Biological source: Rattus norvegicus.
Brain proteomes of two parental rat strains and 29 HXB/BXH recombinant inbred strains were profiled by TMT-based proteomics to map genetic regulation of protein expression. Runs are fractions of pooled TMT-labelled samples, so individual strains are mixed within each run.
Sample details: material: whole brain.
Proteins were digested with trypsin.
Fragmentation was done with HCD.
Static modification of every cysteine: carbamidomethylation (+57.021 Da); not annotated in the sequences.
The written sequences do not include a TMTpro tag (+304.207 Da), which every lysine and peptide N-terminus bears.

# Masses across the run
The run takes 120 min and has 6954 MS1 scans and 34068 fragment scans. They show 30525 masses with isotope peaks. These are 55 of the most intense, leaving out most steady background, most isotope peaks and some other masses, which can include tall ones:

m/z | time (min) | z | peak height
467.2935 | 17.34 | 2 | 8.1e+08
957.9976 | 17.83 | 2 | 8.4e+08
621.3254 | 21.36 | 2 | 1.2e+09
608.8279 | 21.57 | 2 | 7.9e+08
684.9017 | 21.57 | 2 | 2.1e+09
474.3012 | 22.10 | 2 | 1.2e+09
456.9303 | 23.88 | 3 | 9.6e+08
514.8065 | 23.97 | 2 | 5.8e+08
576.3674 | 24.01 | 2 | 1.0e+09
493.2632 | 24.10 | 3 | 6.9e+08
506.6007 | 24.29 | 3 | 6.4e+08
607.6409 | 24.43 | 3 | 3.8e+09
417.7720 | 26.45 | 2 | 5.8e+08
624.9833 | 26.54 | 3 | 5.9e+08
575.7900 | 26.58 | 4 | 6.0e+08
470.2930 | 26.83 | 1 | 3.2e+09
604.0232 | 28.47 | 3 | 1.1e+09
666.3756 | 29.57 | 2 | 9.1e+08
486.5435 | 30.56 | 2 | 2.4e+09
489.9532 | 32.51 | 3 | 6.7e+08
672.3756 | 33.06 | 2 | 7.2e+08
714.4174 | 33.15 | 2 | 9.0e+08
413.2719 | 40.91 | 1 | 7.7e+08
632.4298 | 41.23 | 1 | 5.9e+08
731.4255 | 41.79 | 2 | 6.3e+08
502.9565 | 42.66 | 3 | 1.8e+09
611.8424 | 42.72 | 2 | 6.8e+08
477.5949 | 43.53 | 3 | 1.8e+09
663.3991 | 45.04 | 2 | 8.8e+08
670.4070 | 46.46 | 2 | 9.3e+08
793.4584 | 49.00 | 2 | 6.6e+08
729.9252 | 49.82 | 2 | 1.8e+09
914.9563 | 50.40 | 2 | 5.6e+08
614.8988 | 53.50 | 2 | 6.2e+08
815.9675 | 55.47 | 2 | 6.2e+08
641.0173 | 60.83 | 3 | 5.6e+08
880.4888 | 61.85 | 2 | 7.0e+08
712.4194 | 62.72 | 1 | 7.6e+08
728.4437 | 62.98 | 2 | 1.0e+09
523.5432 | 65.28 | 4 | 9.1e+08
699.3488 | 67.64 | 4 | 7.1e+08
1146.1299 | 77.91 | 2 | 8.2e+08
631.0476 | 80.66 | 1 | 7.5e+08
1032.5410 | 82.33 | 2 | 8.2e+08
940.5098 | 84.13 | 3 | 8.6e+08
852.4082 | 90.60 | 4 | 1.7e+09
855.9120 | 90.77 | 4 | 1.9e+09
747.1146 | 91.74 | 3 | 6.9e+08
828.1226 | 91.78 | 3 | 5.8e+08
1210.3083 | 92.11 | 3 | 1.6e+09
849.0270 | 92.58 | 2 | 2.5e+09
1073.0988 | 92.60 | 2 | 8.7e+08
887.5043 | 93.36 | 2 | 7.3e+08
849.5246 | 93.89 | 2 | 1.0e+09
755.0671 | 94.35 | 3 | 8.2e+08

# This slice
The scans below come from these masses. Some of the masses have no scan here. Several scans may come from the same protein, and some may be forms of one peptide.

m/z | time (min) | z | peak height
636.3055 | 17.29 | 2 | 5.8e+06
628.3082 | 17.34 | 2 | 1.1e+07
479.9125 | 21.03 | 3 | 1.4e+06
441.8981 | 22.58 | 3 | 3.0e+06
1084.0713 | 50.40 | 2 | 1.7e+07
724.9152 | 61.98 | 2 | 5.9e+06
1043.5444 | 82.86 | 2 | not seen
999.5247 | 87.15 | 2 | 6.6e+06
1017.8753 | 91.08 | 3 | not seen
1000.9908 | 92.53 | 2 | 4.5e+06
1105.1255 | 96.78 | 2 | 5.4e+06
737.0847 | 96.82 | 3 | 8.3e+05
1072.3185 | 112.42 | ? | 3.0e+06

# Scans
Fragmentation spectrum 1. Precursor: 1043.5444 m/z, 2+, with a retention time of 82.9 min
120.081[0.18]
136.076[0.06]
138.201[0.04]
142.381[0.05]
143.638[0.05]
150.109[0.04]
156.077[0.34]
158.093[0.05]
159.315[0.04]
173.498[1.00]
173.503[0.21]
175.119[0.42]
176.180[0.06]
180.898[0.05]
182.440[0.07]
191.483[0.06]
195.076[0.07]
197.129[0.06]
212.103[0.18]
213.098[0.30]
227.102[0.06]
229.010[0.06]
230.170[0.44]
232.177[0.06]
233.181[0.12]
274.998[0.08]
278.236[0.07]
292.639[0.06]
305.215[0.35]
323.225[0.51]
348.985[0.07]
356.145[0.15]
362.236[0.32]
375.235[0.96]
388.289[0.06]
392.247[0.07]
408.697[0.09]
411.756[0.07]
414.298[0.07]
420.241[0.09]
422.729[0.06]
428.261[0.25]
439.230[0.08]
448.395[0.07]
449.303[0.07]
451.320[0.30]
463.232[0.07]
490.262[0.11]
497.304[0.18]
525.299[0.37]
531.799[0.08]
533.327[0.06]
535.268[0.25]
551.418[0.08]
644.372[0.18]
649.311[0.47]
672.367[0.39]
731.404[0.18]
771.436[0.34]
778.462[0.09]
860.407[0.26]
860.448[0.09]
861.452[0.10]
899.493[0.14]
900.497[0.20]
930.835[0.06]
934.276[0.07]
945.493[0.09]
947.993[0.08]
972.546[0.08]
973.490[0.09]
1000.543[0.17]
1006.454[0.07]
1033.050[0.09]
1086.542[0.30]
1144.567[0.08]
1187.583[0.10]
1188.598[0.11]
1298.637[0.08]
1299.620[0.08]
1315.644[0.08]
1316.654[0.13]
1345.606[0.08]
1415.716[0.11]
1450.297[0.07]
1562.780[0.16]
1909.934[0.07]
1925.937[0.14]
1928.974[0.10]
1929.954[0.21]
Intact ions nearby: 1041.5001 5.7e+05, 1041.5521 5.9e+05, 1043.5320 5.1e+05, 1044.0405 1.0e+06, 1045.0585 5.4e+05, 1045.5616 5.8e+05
Ions assigned:
y1 +R	175.119
y3 +SL	375.235
y4 +D	490.262
y6 +LQ	731.404
y7 +E	860.448
y9 +PE	1086.542
y10 +T	1187.583
y11 +Q	1315.644
b1 +G	362.236
b2 +Y	525.299
b3 +F	672.367
b4 +V	771.436
b5 +Q	899.493
b6 +T	1000.543
y1-NH3	158.093
a2	497.304
a3	644.372
a6	972.546
internal PEE	356.145
Imm-F	120.081
Imm-Y	136.076
tag ion	305.215
First choice: GYFVQTPEELQDSLR (prob. 0.99)
From: 2-hydroxyacyl-CoA lyase 1 (Hacl1, Q8CHM7)

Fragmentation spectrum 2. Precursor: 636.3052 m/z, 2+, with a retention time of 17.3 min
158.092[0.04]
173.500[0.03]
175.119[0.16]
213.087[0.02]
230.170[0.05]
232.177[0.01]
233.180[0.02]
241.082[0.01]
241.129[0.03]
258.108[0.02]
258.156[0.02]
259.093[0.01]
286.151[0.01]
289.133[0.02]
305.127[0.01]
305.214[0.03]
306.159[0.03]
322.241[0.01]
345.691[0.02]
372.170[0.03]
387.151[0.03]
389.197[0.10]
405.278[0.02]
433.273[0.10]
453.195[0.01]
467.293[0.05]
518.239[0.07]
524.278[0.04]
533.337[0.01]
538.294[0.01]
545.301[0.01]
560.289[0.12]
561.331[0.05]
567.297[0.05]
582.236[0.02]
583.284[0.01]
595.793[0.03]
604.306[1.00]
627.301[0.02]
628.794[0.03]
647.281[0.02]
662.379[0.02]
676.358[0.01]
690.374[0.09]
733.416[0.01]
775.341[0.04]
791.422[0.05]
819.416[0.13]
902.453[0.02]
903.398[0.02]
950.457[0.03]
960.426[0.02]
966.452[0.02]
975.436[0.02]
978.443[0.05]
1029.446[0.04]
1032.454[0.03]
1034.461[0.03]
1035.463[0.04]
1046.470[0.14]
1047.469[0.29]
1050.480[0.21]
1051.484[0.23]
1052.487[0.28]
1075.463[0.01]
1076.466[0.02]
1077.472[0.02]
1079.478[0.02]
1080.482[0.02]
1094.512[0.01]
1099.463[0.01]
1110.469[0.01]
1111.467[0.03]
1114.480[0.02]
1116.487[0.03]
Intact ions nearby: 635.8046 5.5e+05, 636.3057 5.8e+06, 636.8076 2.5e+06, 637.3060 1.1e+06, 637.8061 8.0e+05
Ions assigned:
y1 +R	175.119
y2 +M	306.159
y3 +M[Oxidation]	453.195
y4 +E	582.236
b1 +Q	433.273
b2 +Q	561.331
b3 +E	690.374
b4 +E	819.416
b5 +M[Oxidation]	966.452
y1-NH3	158.092
y2-NH3	289.133
y3-CH4SO	389.197
y4-CH4SO	518.239
y5-CH4SO	647.281
y6-CH4SO	775.341
b5-CH4SO	902.453
b6-H2O	1079.478
a1	405.278
a2	533.337
a3	662.379
a4	791.422
p-CH4SO++	604.306
p-H2O++	627.301
tag ion	305.214
b6-H2O isotope	1080.482
First choice: QQEEM[Oxidation]MR (prob. 0.90); QQEEMM[Oxidation]R (prob. 0.05)
The peaks do not settle the modification site.
From: Non-POU domain-containing octamer-binding protein (Nono, Q5FVM4)

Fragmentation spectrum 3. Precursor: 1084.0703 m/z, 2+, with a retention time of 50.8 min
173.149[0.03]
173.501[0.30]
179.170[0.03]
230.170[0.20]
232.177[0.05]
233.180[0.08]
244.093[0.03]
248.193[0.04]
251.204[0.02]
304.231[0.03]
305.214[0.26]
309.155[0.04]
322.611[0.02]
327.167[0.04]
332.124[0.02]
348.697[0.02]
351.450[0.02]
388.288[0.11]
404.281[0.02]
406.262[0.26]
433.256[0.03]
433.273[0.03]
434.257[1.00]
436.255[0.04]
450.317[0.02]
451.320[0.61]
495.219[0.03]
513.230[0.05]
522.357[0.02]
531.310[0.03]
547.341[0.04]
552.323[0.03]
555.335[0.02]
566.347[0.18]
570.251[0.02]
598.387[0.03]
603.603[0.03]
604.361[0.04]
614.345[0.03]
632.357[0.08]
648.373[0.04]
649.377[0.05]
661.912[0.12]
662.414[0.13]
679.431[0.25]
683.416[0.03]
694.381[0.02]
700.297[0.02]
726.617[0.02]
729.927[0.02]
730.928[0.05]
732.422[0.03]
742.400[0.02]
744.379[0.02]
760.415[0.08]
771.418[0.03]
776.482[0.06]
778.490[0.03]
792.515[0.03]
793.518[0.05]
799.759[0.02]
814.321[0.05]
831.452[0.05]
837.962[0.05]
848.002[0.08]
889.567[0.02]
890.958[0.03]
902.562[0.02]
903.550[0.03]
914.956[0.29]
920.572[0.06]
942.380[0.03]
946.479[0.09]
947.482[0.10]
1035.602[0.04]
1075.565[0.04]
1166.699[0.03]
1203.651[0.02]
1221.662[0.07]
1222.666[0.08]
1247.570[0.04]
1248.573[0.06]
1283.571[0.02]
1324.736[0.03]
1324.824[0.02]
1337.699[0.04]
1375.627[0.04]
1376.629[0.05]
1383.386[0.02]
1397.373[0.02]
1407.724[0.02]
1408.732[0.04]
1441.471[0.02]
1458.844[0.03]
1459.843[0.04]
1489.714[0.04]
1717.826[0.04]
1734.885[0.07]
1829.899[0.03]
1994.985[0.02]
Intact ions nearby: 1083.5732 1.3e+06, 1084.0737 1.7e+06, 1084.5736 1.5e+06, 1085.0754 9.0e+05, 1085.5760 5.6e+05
Ions assigned:
y1 +K	451.320
y2 +D	566.347
y3 +L	679.431
y4 +I	792.515
y5 +Q	920.572
y6 +D	1035.602
y8 +GE	1221.662
y10 +AD	1407.724
b1 +E	434.257
b2 +P	531.310
b3 +T	632.357
b4 +Q	760.415
b5 +A	831.452
b6 +D	946.479
b9 +GED	1247.570
b10 +Q	1375.627
y5-H2O	902.562
y5-NH3	903.550
y8-H2O	1203.651
b3-H2O	614.345
b4-H2O	742.400
a1	406.262
a3	604.361
a4	732.422
p-NH3++	1075.565
internal DQ	244.093
internal PTQ-H2O	309.155
internal PTQ	327.167
internal PTQAD	513.230
internal PTQADG	570.251
tag ion	305.214
b6 isotope	947.482
y8 isotope	1222.666
b9 isotope	1248.573
b10 isotope	1376.629
y10 isotope	1408.732
First choice: EPTQADGEDQILDK (prob. 0.99)
From: Erythrocyte membrane protein band 4.1-like 2 (Epb41l2, A0A0G2K162)

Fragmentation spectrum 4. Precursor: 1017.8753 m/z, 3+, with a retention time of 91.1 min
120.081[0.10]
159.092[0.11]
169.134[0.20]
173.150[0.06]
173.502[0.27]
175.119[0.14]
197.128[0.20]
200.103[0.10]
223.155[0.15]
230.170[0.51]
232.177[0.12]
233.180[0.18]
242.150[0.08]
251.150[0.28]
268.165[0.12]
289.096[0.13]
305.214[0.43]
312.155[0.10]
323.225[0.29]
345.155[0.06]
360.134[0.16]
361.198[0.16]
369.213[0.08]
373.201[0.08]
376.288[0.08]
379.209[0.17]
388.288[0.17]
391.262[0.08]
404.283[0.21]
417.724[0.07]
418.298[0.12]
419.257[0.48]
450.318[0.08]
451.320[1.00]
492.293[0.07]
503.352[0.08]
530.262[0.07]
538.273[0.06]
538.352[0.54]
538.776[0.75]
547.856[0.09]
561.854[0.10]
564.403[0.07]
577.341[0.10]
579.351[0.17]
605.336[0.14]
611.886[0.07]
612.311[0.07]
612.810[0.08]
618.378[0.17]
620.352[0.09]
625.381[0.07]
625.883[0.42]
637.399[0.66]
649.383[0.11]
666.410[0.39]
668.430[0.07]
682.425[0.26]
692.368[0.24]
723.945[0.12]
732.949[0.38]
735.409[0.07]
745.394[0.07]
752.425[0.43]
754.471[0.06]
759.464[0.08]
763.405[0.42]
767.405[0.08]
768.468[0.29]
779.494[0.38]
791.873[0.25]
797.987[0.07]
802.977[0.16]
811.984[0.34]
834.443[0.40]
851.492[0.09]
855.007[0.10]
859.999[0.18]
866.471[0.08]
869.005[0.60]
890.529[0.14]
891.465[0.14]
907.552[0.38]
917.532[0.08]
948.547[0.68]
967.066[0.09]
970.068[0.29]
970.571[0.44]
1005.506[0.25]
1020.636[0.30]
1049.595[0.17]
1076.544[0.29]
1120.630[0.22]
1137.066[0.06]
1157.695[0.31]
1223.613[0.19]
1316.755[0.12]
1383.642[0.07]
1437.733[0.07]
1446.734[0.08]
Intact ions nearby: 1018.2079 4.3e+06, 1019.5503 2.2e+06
Ions assigned:
y1 +K	451.320
y2 +S	538.352
y3 +Q	666.410
y4 +L	779.494
y5 +Q	907.552
y6 +L	1020.636
y7 +H	1157.695
y7++	579.351
b1 +N	419.257
b2 +W	605.336
b3 +S	692.368
b4 +A	763.405
b5 +A	834.443
b6 +G	891.465
b7 +N	1005.506
b8 +A	1076.544
b9 +F	1223.613
b10 +C	1383.642
b18++	1137.066
y3-NH3	649.383
y5-NH3	890.529
b4-H2O	745.394
a1	391.262
a2	577.341
a4	735.409
internal AAG	200.103
internal WSA	345.155
internal CQA	360.134
internal QLH	379.209
internal QLHL	492.293
Imm-F	120.081
Imm-W	159.092
tag ion	305.214
First choice: NWSAAGNAFCQAAQLHLQLQSK (prob. 0.99)
From: Alpha-soluble NSF attachment protein (Napa, P54921)

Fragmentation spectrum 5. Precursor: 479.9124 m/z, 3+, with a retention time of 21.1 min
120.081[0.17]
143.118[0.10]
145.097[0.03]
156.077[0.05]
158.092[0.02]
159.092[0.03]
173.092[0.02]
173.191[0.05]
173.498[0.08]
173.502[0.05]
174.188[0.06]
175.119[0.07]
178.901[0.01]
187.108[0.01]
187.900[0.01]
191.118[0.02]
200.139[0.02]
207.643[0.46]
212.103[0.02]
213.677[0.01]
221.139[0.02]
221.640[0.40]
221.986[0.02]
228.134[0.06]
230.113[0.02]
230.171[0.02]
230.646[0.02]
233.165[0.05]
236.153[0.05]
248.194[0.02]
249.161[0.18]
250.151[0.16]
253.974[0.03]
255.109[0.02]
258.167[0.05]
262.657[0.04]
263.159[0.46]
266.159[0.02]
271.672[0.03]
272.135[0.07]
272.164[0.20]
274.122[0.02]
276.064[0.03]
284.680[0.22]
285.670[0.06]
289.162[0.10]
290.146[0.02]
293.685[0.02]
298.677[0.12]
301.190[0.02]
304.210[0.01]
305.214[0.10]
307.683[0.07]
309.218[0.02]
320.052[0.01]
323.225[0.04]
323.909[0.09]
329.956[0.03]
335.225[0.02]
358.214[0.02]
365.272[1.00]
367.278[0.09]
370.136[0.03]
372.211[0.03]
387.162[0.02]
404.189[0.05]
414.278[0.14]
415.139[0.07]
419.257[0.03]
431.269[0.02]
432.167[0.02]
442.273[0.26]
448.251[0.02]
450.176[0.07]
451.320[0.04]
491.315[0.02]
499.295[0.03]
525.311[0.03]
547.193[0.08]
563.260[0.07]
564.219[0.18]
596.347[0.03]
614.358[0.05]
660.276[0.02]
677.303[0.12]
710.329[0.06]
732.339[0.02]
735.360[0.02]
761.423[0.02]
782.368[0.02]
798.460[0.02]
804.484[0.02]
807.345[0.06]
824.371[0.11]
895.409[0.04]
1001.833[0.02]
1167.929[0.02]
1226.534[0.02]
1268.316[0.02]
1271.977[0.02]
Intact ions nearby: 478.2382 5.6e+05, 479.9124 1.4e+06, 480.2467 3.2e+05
Ions assigned:
y2 +RN	289.162
y3 +D	404.189
y4 +C	564.219
y5 +I	677.303
y6 +F	824.371
y7 +A	895.409
b1 +H	442.273
b1++	221.640
b2++ +T	272.164
b3 +A	614.358
b3++	307.683
b4 +F	761.423
y2-NH3	272.135
y3-NH3	387.162
y4-NH3	547.193
y5-NH3	660.276
y6-NH3	807.345
b2-H2O	525.311
b2-H2O++	263.159
b3-H2O	596.347
b3-H2O++	298.677
b4-H2O++	372.211
a1	414.278
internal CDR	432.167
Imm-F	120.081
tag ion	305.214
First choice: HTAFICDRN (prob. 0.99)
From: Phosphopantothenate--cysteine ligase (Ppcs, D4A6X7)

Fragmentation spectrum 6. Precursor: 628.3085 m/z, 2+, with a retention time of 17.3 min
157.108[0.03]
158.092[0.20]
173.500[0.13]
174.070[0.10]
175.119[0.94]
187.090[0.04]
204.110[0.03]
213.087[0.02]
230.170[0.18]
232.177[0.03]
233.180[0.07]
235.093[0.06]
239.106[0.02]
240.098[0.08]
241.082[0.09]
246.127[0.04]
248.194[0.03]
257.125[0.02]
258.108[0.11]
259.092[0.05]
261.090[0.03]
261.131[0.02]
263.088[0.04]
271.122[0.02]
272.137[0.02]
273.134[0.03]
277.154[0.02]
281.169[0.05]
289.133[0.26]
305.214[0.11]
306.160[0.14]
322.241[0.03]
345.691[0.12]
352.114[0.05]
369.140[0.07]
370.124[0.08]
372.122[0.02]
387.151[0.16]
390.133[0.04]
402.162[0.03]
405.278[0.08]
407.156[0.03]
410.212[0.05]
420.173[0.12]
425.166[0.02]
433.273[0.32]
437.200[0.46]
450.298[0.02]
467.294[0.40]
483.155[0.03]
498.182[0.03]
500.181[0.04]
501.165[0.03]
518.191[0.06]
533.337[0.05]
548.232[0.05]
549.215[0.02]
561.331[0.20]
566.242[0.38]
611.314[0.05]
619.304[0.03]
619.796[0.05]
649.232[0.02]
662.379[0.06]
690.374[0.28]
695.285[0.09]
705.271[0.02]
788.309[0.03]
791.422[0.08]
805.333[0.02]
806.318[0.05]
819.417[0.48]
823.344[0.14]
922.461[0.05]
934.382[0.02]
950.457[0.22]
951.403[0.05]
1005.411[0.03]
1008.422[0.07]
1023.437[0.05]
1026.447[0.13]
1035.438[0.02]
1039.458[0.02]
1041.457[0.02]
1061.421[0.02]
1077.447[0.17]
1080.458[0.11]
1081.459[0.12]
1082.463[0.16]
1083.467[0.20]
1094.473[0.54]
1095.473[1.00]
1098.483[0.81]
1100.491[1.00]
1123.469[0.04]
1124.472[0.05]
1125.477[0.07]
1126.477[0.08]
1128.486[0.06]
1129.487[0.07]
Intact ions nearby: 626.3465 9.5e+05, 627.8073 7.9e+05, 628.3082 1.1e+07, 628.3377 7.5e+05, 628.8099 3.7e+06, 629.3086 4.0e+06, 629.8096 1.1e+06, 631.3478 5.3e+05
Against scan 2, the neutral mass is about 15.99 Da lighter. Recurring here: scan 2's b1, b2, b3, b4, y1 and y2. Shifted by that mass: that scan's b5 to 950.457, y3 to 437.200, y4 to 566.242.
Ions assigned:
y1 +R	175.119
y2 +M	306.160
y3 +M	437.200
y4 +E	566.242
y5 +E	695.285
y6 +Q	823.344
b1 +Q	433.273
b2 +Q	561.331
b3 +E	690.374
b4 +E	819.417
b5 +M	950.457
y1-H2O	157.108
y1-NH3	158.092
y2-NH3	289.133
y3-NH3	420.173
y4-H2O	548.232
y4-NH3	549.215
y6-H2O	805.333
y6-NH3	806.318
a1	405.278
a2	533.337
a3	662.379
a4	791.422
a5	922.461
p-H2O++	619.304
p-NH3++	619.796
internal QEE-H2O	369.140
internal EEM-H2O	372.122
internal QEE	387.151
internal EEM	390.133
internal QEEM	518.191
tag ion	305.214
First choice: QQEEMMR (prob. 0.99)
From: Non-POU domain-containing octamer-binding protein (Nono, Q5FVM4)

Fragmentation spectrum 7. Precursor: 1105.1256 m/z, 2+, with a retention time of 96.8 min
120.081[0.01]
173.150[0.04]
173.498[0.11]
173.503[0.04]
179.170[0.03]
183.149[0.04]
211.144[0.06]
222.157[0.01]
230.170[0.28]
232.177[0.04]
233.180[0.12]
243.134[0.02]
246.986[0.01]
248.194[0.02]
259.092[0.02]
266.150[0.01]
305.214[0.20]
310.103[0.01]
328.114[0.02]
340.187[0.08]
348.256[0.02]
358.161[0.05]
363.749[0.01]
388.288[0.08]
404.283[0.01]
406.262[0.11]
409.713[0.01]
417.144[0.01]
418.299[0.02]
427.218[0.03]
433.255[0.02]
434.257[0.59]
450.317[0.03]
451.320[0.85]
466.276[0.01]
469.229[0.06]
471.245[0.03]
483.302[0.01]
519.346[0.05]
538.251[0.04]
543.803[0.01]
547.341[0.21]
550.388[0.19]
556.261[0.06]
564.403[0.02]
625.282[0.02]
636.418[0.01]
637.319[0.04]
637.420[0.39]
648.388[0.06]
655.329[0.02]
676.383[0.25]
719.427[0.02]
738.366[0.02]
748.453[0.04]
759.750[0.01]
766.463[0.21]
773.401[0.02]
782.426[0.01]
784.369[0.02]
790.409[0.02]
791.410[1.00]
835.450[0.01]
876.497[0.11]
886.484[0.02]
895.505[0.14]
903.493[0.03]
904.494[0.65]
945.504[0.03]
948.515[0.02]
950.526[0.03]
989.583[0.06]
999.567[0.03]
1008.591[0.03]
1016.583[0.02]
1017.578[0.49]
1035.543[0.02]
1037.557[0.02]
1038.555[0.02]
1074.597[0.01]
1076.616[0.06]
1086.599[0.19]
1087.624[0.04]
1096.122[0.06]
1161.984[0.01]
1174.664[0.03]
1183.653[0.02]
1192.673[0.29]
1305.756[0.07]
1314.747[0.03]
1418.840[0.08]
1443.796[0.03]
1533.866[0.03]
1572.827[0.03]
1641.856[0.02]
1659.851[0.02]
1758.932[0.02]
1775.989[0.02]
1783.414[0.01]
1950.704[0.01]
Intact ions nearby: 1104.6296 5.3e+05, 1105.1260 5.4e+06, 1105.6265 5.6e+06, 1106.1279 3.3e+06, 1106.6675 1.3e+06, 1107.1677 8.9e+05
Ions assigned:
y1 +K	451.320
y2 +V	550.388
y3 +S	637.420
y4 +E	766.463
y5 +E	895.505
y6 +L	1008.591
y8 +SP	1192.673
y9 +L	1305.756
y10 +L	1418.840
y11 +D	1533.866
y13 +LE	1775.989
b1 +E	434.257
b2 +L	547.341
b3 +E	676.383
b4 +D	791.410
b5 +L	904.494
b6 +L	1017.578
b9 +SPL	1314.747
b10 +E	1443.796
b11 +E	1572.827
b12 +S	1659.851
b13 +V	1758.932
y4-H2O	748.453
y7-H2O	1087.624
y8-H2O	1174.664
b4-H2O	773.401
b5-H2O	886.484
b6-H2O	999.567
b7-H2O	1086.599
b8-H2O	1183.653
b12-H2O	1641.856
a1	406.262
a2	519.346
a3	648.388
a5	876.497
a6	989.583
p-H2O++	1096.122
internal PL-CO	183.149
internal PL	211.144
internal LE	243.134
internal EE	259.092
internal PLE	340.187
internal LED	358.161
internal SPLE	427.218
internal PLEE	469.229
internal LEDL	471.245
internal PLEES	556.261
internal PLEESV	655.329
tag ion	305.214
First choice: ELEDLLSPLEESVK (prob. 0.99)
From: Nuclear pore glycoprotein p62 (Nup62, P17955)

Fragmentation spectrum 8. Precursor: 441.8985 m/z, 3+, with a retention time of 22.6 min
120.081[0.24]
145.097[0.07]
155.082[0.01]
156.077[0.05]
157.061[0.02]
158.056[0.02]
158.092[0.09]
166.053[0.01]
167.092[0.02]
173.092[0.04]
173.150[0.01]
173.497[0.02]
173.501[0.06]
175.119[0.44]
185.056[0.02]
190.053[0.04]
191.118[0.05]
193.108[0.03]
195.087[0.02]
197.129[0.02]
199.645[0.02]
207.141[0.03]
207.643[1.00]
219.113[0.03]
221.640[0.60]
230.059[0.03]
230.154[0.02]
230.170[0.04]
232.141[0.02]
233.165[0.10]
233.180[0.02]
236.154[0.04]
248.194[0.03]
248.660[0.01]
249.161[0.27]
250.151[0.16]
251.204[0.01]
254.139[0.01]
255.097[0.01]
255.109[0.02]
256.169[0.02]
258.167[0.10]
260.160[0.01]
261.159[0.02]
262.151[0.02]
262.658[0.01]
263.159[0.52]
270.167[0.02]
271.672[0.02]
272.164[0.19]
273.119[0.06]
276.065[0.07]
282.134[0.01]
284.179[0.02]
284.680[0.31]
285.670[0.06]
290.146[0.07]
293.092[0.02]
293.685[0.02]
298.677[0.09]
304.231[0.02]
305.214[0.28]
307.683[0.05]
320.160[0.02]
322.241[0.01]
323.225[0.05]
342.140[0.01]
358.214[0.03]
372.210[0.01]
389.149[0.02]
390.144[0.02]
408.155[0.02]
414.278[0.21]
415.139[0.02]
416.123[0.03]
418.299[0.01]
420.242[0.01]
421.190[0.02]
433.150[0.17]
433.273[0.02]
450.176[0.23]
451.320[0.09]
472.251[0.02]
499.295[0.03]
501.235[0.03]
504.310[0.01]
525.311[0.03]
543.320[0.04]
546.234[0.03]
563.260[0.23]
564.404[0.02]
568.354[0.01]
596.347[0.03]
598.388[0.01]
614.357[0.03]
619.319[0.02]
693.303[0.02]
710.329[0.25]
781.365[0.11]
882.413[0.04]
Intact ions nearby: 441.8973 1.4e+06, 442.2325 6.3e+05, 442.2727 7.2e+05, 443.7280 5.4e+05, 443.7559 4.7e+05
Relative to scan 5, this peptide measures about 114.04 Da lighter. Shared peaks include that scan's b1++, b2++, b3 and b3++. Moved by the same mass: scan 5's y2 to 175.119 (y1 here), y3 to 290.146 (y2 here), y4 to 450.176 (y3 here), y5 to 563.260 (y4 here), y6 to 710.329 (y5 here).
Ions assigned:
y1 +R	175.119
y2 +D	290.146
y3 +C	450.176
y4 +I	563.260
y4++	282.134
y5 +F	710.329
y6 +A	781.365
y7 +T	882.413
b1++ +H	221.640
b2 +T	543.320
b2++	272.164
b3 +A	614.357
b3++	307.683
y1-NH3	158.092
y2-NH3	273.119
y3-NH3	433.150
y4-NH3	546.234
y5-NH3	693.303
b2-H2O	525.311
b2-H2O++	263.159
b3-H2O	596.347
b3-H2O++	298.677
b4-H2O++	372.210
a1	414.278
internal TA-CO	145.097
internal TA-H2O	155.082
internal TA	173.092
internal AF-CO	191.118
internal AF	219.113
internal FI-CO	233.165
internal FI	261.159
internal CD	276.065
internal TAF	320.160
internal ICD	389.149
internal FIC	421.190
Imm-F	120.081
tag ion	305.214
First choice: HTAFICDR (prob. 0.99)
From: Phosphopantothenate--cysteine ligase (Ppcs, D4A6X7)

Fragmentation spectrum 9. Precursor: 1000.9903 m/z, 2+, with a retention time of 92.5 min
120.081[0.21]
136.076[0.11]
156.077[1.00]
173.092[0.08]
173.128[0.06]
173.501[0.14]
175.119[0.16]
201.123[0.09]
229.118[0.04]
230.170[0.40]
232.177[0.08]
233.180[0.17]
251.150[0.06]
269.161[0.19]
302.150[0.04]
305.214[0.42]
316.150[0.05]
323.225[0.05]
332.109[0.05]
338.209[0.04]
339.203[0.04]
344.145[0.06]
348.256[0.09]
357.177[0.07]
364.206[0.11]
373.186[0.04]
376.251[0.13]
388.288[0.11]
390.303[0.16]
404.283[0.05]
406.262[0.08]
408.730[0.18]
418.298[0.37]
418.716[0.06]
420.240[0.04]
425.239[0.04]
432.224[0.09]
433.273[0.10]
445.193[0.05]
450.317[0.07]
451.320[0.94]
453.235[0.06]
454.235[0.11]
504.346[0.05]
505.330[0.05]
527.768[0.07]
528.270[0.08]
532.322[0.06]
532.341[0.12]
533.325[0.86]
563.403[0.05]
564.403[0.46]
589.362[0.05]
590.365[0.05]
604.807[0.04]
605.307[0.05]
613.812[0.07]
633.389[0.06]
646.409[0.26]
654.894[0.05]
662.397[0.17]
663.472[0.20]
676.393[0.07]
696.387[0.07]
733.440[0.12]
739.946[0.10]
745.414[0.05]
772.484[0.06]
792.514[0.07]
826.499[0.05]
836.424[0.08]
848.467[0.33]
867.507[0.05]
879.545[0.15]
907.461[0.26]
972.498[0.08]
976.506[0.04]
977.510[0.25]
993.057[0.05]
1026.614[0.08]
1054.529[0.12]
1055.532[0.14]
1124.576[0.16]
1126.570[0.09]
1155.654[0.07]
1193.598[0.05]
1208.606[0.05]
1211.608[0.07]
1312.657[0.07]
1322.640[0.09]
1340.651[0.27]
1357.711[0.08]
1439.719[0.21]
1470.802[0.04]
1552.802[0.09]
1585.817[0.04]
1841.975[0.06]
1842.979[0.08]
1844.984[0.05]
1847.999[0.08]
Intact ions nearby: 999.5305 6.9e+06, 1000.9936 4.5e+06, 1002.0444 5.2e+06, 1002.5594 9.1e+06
Ions assigned:
y1 +H	156.077
y2 +L	269.161
y3 +Y	432.224
b1 +A	376.251
b2 +G	433.273
b3 +V	532.341
b4 +G	589.362
b5 +S	676.393
b6 +C	836.424
b7 +A	907.461
b8 +F	1054.529
y2-H2O	251.150
b10-H2O	1208.606
a1	348.256
a3	504.346
internal VED	344.145
internal TVED	445.193
Imm-F	120.081
Imm-Y	136.076
tag ion	305.214
b8 isotope	1055.532
First choice: AGVGSCAFATVEDYLH (prob. 0.99)
From: RAN binding protein 9 (Ranbp9, A0A8I5Y176)

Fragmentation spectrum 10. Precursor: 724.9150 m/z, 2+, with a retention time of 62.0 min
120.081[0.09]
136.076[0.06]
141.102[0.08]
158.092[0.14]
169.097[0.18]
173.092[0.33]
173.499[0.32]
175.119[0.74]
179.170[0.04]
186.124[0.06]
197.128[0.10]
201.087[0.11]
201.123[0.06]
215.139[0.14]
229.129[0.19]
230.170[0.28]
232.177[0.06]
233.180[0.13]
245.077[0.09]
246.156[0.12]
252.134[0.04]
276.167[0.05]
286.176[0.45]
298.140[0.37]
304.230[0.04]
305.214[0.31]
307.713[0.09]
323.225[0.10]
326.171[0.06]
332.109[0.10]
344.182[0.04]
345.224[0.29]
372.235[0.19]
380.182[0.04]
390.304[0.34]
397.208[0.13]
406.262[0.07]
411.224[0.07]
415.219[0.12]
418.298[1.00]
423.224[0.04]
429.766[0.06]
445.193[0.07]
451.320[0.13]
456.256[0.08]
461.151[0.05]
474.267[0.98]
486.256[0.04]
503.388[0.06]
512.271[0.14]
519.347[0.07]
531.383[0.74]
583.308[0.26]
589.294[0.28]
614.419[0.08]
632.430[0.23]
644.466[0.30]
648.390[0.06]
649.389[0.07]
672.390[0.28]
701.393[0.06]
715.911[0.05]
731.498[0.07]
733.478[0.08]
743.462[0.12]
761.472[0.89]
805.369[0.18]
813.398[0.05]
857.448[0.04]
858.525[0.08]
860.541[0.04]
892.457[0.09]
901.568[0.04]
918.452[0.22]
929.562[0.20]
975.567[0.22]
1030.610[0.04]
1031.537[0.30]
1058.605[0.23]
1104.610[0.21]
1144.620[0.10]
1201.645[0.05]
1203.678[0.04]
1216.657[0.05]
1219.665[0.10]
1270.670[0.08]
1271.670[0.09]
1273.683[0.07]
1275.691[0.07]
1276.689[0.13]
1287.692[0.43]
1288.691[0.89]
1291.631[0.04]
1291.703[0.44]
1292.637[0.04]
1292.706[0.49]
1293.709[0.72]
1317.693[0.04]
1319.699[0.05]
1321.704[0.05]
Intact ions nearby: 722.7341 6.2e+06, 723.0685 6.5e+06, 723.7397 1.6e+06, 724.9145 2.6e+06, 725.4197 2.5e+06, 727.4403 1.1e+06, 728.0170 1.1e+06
Ions assigned:
y1 +R	175.119
y2 +A	246.156
y3 +V	345.224
y4 +E	474.267
y5 +D	589.294
y7 +SE	805.369
y8 +L	918.452
y9 +L	1031.537
b1 +L	418.298
b2 +L	531.383
b3 +L	644.466
b4 +S	731.498
b5 +E	860.541
b6 +D	975.567
b7 +E	1104.610
b8 +V	1203.678
y1-NH3	158.092
y2-NH3	229.129
y4-H2O	456.256
a1	390.304
a2	503.388
p-H2O++	715.911
internal SED	332.109
internal LSED	445.193
internal SEDE	461.151
tag ion	305.214
First choice: LLLSEDEVAR (prob. 0.99)
From: Phosphopantothenate--cysteine ligase (Ppcs, D4A6X7)

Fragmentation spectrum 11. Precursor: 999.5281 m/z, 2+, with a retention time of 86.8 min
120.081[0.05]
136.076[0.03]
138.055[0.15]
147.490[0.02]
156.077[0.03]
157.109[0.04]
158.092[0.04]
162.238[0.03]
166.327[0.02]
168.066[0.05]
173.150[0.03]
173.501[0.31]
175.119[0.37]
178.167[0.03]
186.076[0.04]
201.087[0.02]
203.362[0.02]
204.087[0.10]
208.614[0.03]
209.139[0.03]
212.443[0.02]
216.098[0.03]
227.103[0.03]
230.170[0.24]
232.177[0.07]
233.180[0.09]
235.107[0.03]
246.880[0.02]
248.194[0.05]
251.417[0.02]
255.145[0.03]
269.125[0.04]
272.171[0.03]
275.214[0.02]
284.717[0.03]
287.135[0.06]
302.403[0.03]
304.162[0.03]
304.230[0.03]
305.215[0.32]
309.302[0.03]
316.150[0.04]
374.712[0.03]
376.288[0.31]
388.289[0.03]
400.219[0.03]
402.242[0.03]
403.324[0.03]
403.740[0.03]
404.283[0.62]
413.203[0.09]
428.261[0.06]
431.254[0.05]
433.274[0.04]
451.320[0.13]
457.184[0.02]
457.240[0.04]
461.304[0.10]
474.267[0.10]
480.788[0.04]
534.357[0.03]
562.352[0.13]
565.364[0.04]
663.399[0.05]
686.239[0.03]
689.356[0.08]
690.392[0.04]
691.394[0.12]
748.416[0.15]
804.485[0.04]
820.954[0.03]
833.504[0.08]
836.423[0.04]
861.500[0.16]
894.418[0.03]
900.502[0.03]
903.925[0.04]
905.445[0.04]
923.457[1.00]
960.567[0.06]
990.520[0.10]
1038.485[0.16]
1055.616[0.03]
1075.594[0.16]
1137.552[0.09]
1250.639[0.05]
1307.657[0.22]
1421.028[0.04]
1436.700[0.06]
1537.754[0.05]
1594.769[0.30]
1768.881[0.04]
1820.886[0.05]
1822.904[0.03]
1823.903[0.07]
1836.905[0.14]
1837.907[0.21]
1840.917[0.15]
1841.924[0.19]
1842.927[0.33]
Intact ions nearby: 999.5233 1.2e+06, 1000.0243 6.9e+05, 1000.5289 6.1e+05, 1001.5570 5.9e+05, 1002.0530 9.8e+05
Ions assigned:
y1 +R	175.119
y2 +E	304.162
y4 +GL	474.267
y6 +SQ	689.356
y7 +F	836.423
y8 +S	923.457
y9 +D	1038.485
y10 +V	1137.552
y11 +L	1250.639
y12 +G	1307.657
y13 +E	1436.700
y14 +T	1537.754
y15 +G	1594.769
b1 +V	404.283
b2 +G	461.304
b3 +T	562.352
b4 +E	691.394
b5 +G	748.416
b6 +L	861.500
b7 +V	960.567
b8 +D	1075.594
y1-H2O	157.109
y1-NH3	158.092
y2-NH3	287.135
y3-NH3	400.219
y4-NH3	457.240
y8-H2O	905.445
a1	376.288
a3	534.357
a4	663.399
a6	833.504
p-H2O++	990.520
internal SQ	216.098
internal SF	235.107
Imm-F	120.081
tag ion	305.215
First choice: VGTEGLVDSFSQGLER (prob. 0.99)
From: Protein phosphatase 6, regulatory subunit 2 (Ppp6r2, A0A0G2JV49)

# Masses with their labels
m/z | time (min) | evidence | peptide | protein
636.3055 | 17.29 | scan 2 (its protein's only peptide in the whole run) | QQEEM[Oxidation]MR (site uncertain) | Nono (rests on one peptide)
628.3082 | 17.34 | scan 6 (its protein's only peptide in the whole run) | QQEEMMR | Nono (rests on one peptide)
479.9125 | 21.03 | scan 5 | HTAFICDRN | Ppcs
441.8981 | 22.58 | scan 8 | HTAFICDR | Ppcs
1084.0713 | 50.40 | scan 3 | EPTQADGEDQILDK | Epb41l2
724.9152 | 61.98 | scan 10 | LLLSEDEVAR | Ppcs
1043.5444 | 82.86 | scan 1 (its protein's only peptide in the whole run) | GYFVQTPEELQDSLR | Hacl1 (rests on one peptide)
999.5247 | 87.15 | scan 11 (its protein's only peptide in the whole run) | VGTEGLVDSFSQGLER | Ppp6r2 (rests on one peptide)
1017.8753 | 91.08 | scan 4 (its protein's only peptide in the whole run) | NWSAAGNAFCQAAQLHLQLQSK | Napa (rests on one peptide)
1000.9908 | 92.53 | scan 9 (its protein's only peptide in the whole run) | AGVGSCAFATVEDYLH | Ranbp9 (rests on one peptide)
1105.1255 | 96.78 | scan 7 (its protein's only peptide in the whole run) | ELEDLLSPLEESVK | Nup62 (rests on one peptide)
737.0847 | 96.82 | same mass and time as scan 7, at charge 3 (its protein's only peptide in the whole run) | ELEDLLSPLEESVK | Nup62 (rests on one peptide)
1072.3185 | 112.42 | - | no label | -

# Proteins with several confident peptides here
- Scans 5, 8 and 10: 3 peptides of Phosphopantothenate--cysteine ligase (Ppcs, D4A6X7). These scans cover residues 278-287 and 303-311 of its 311 residues.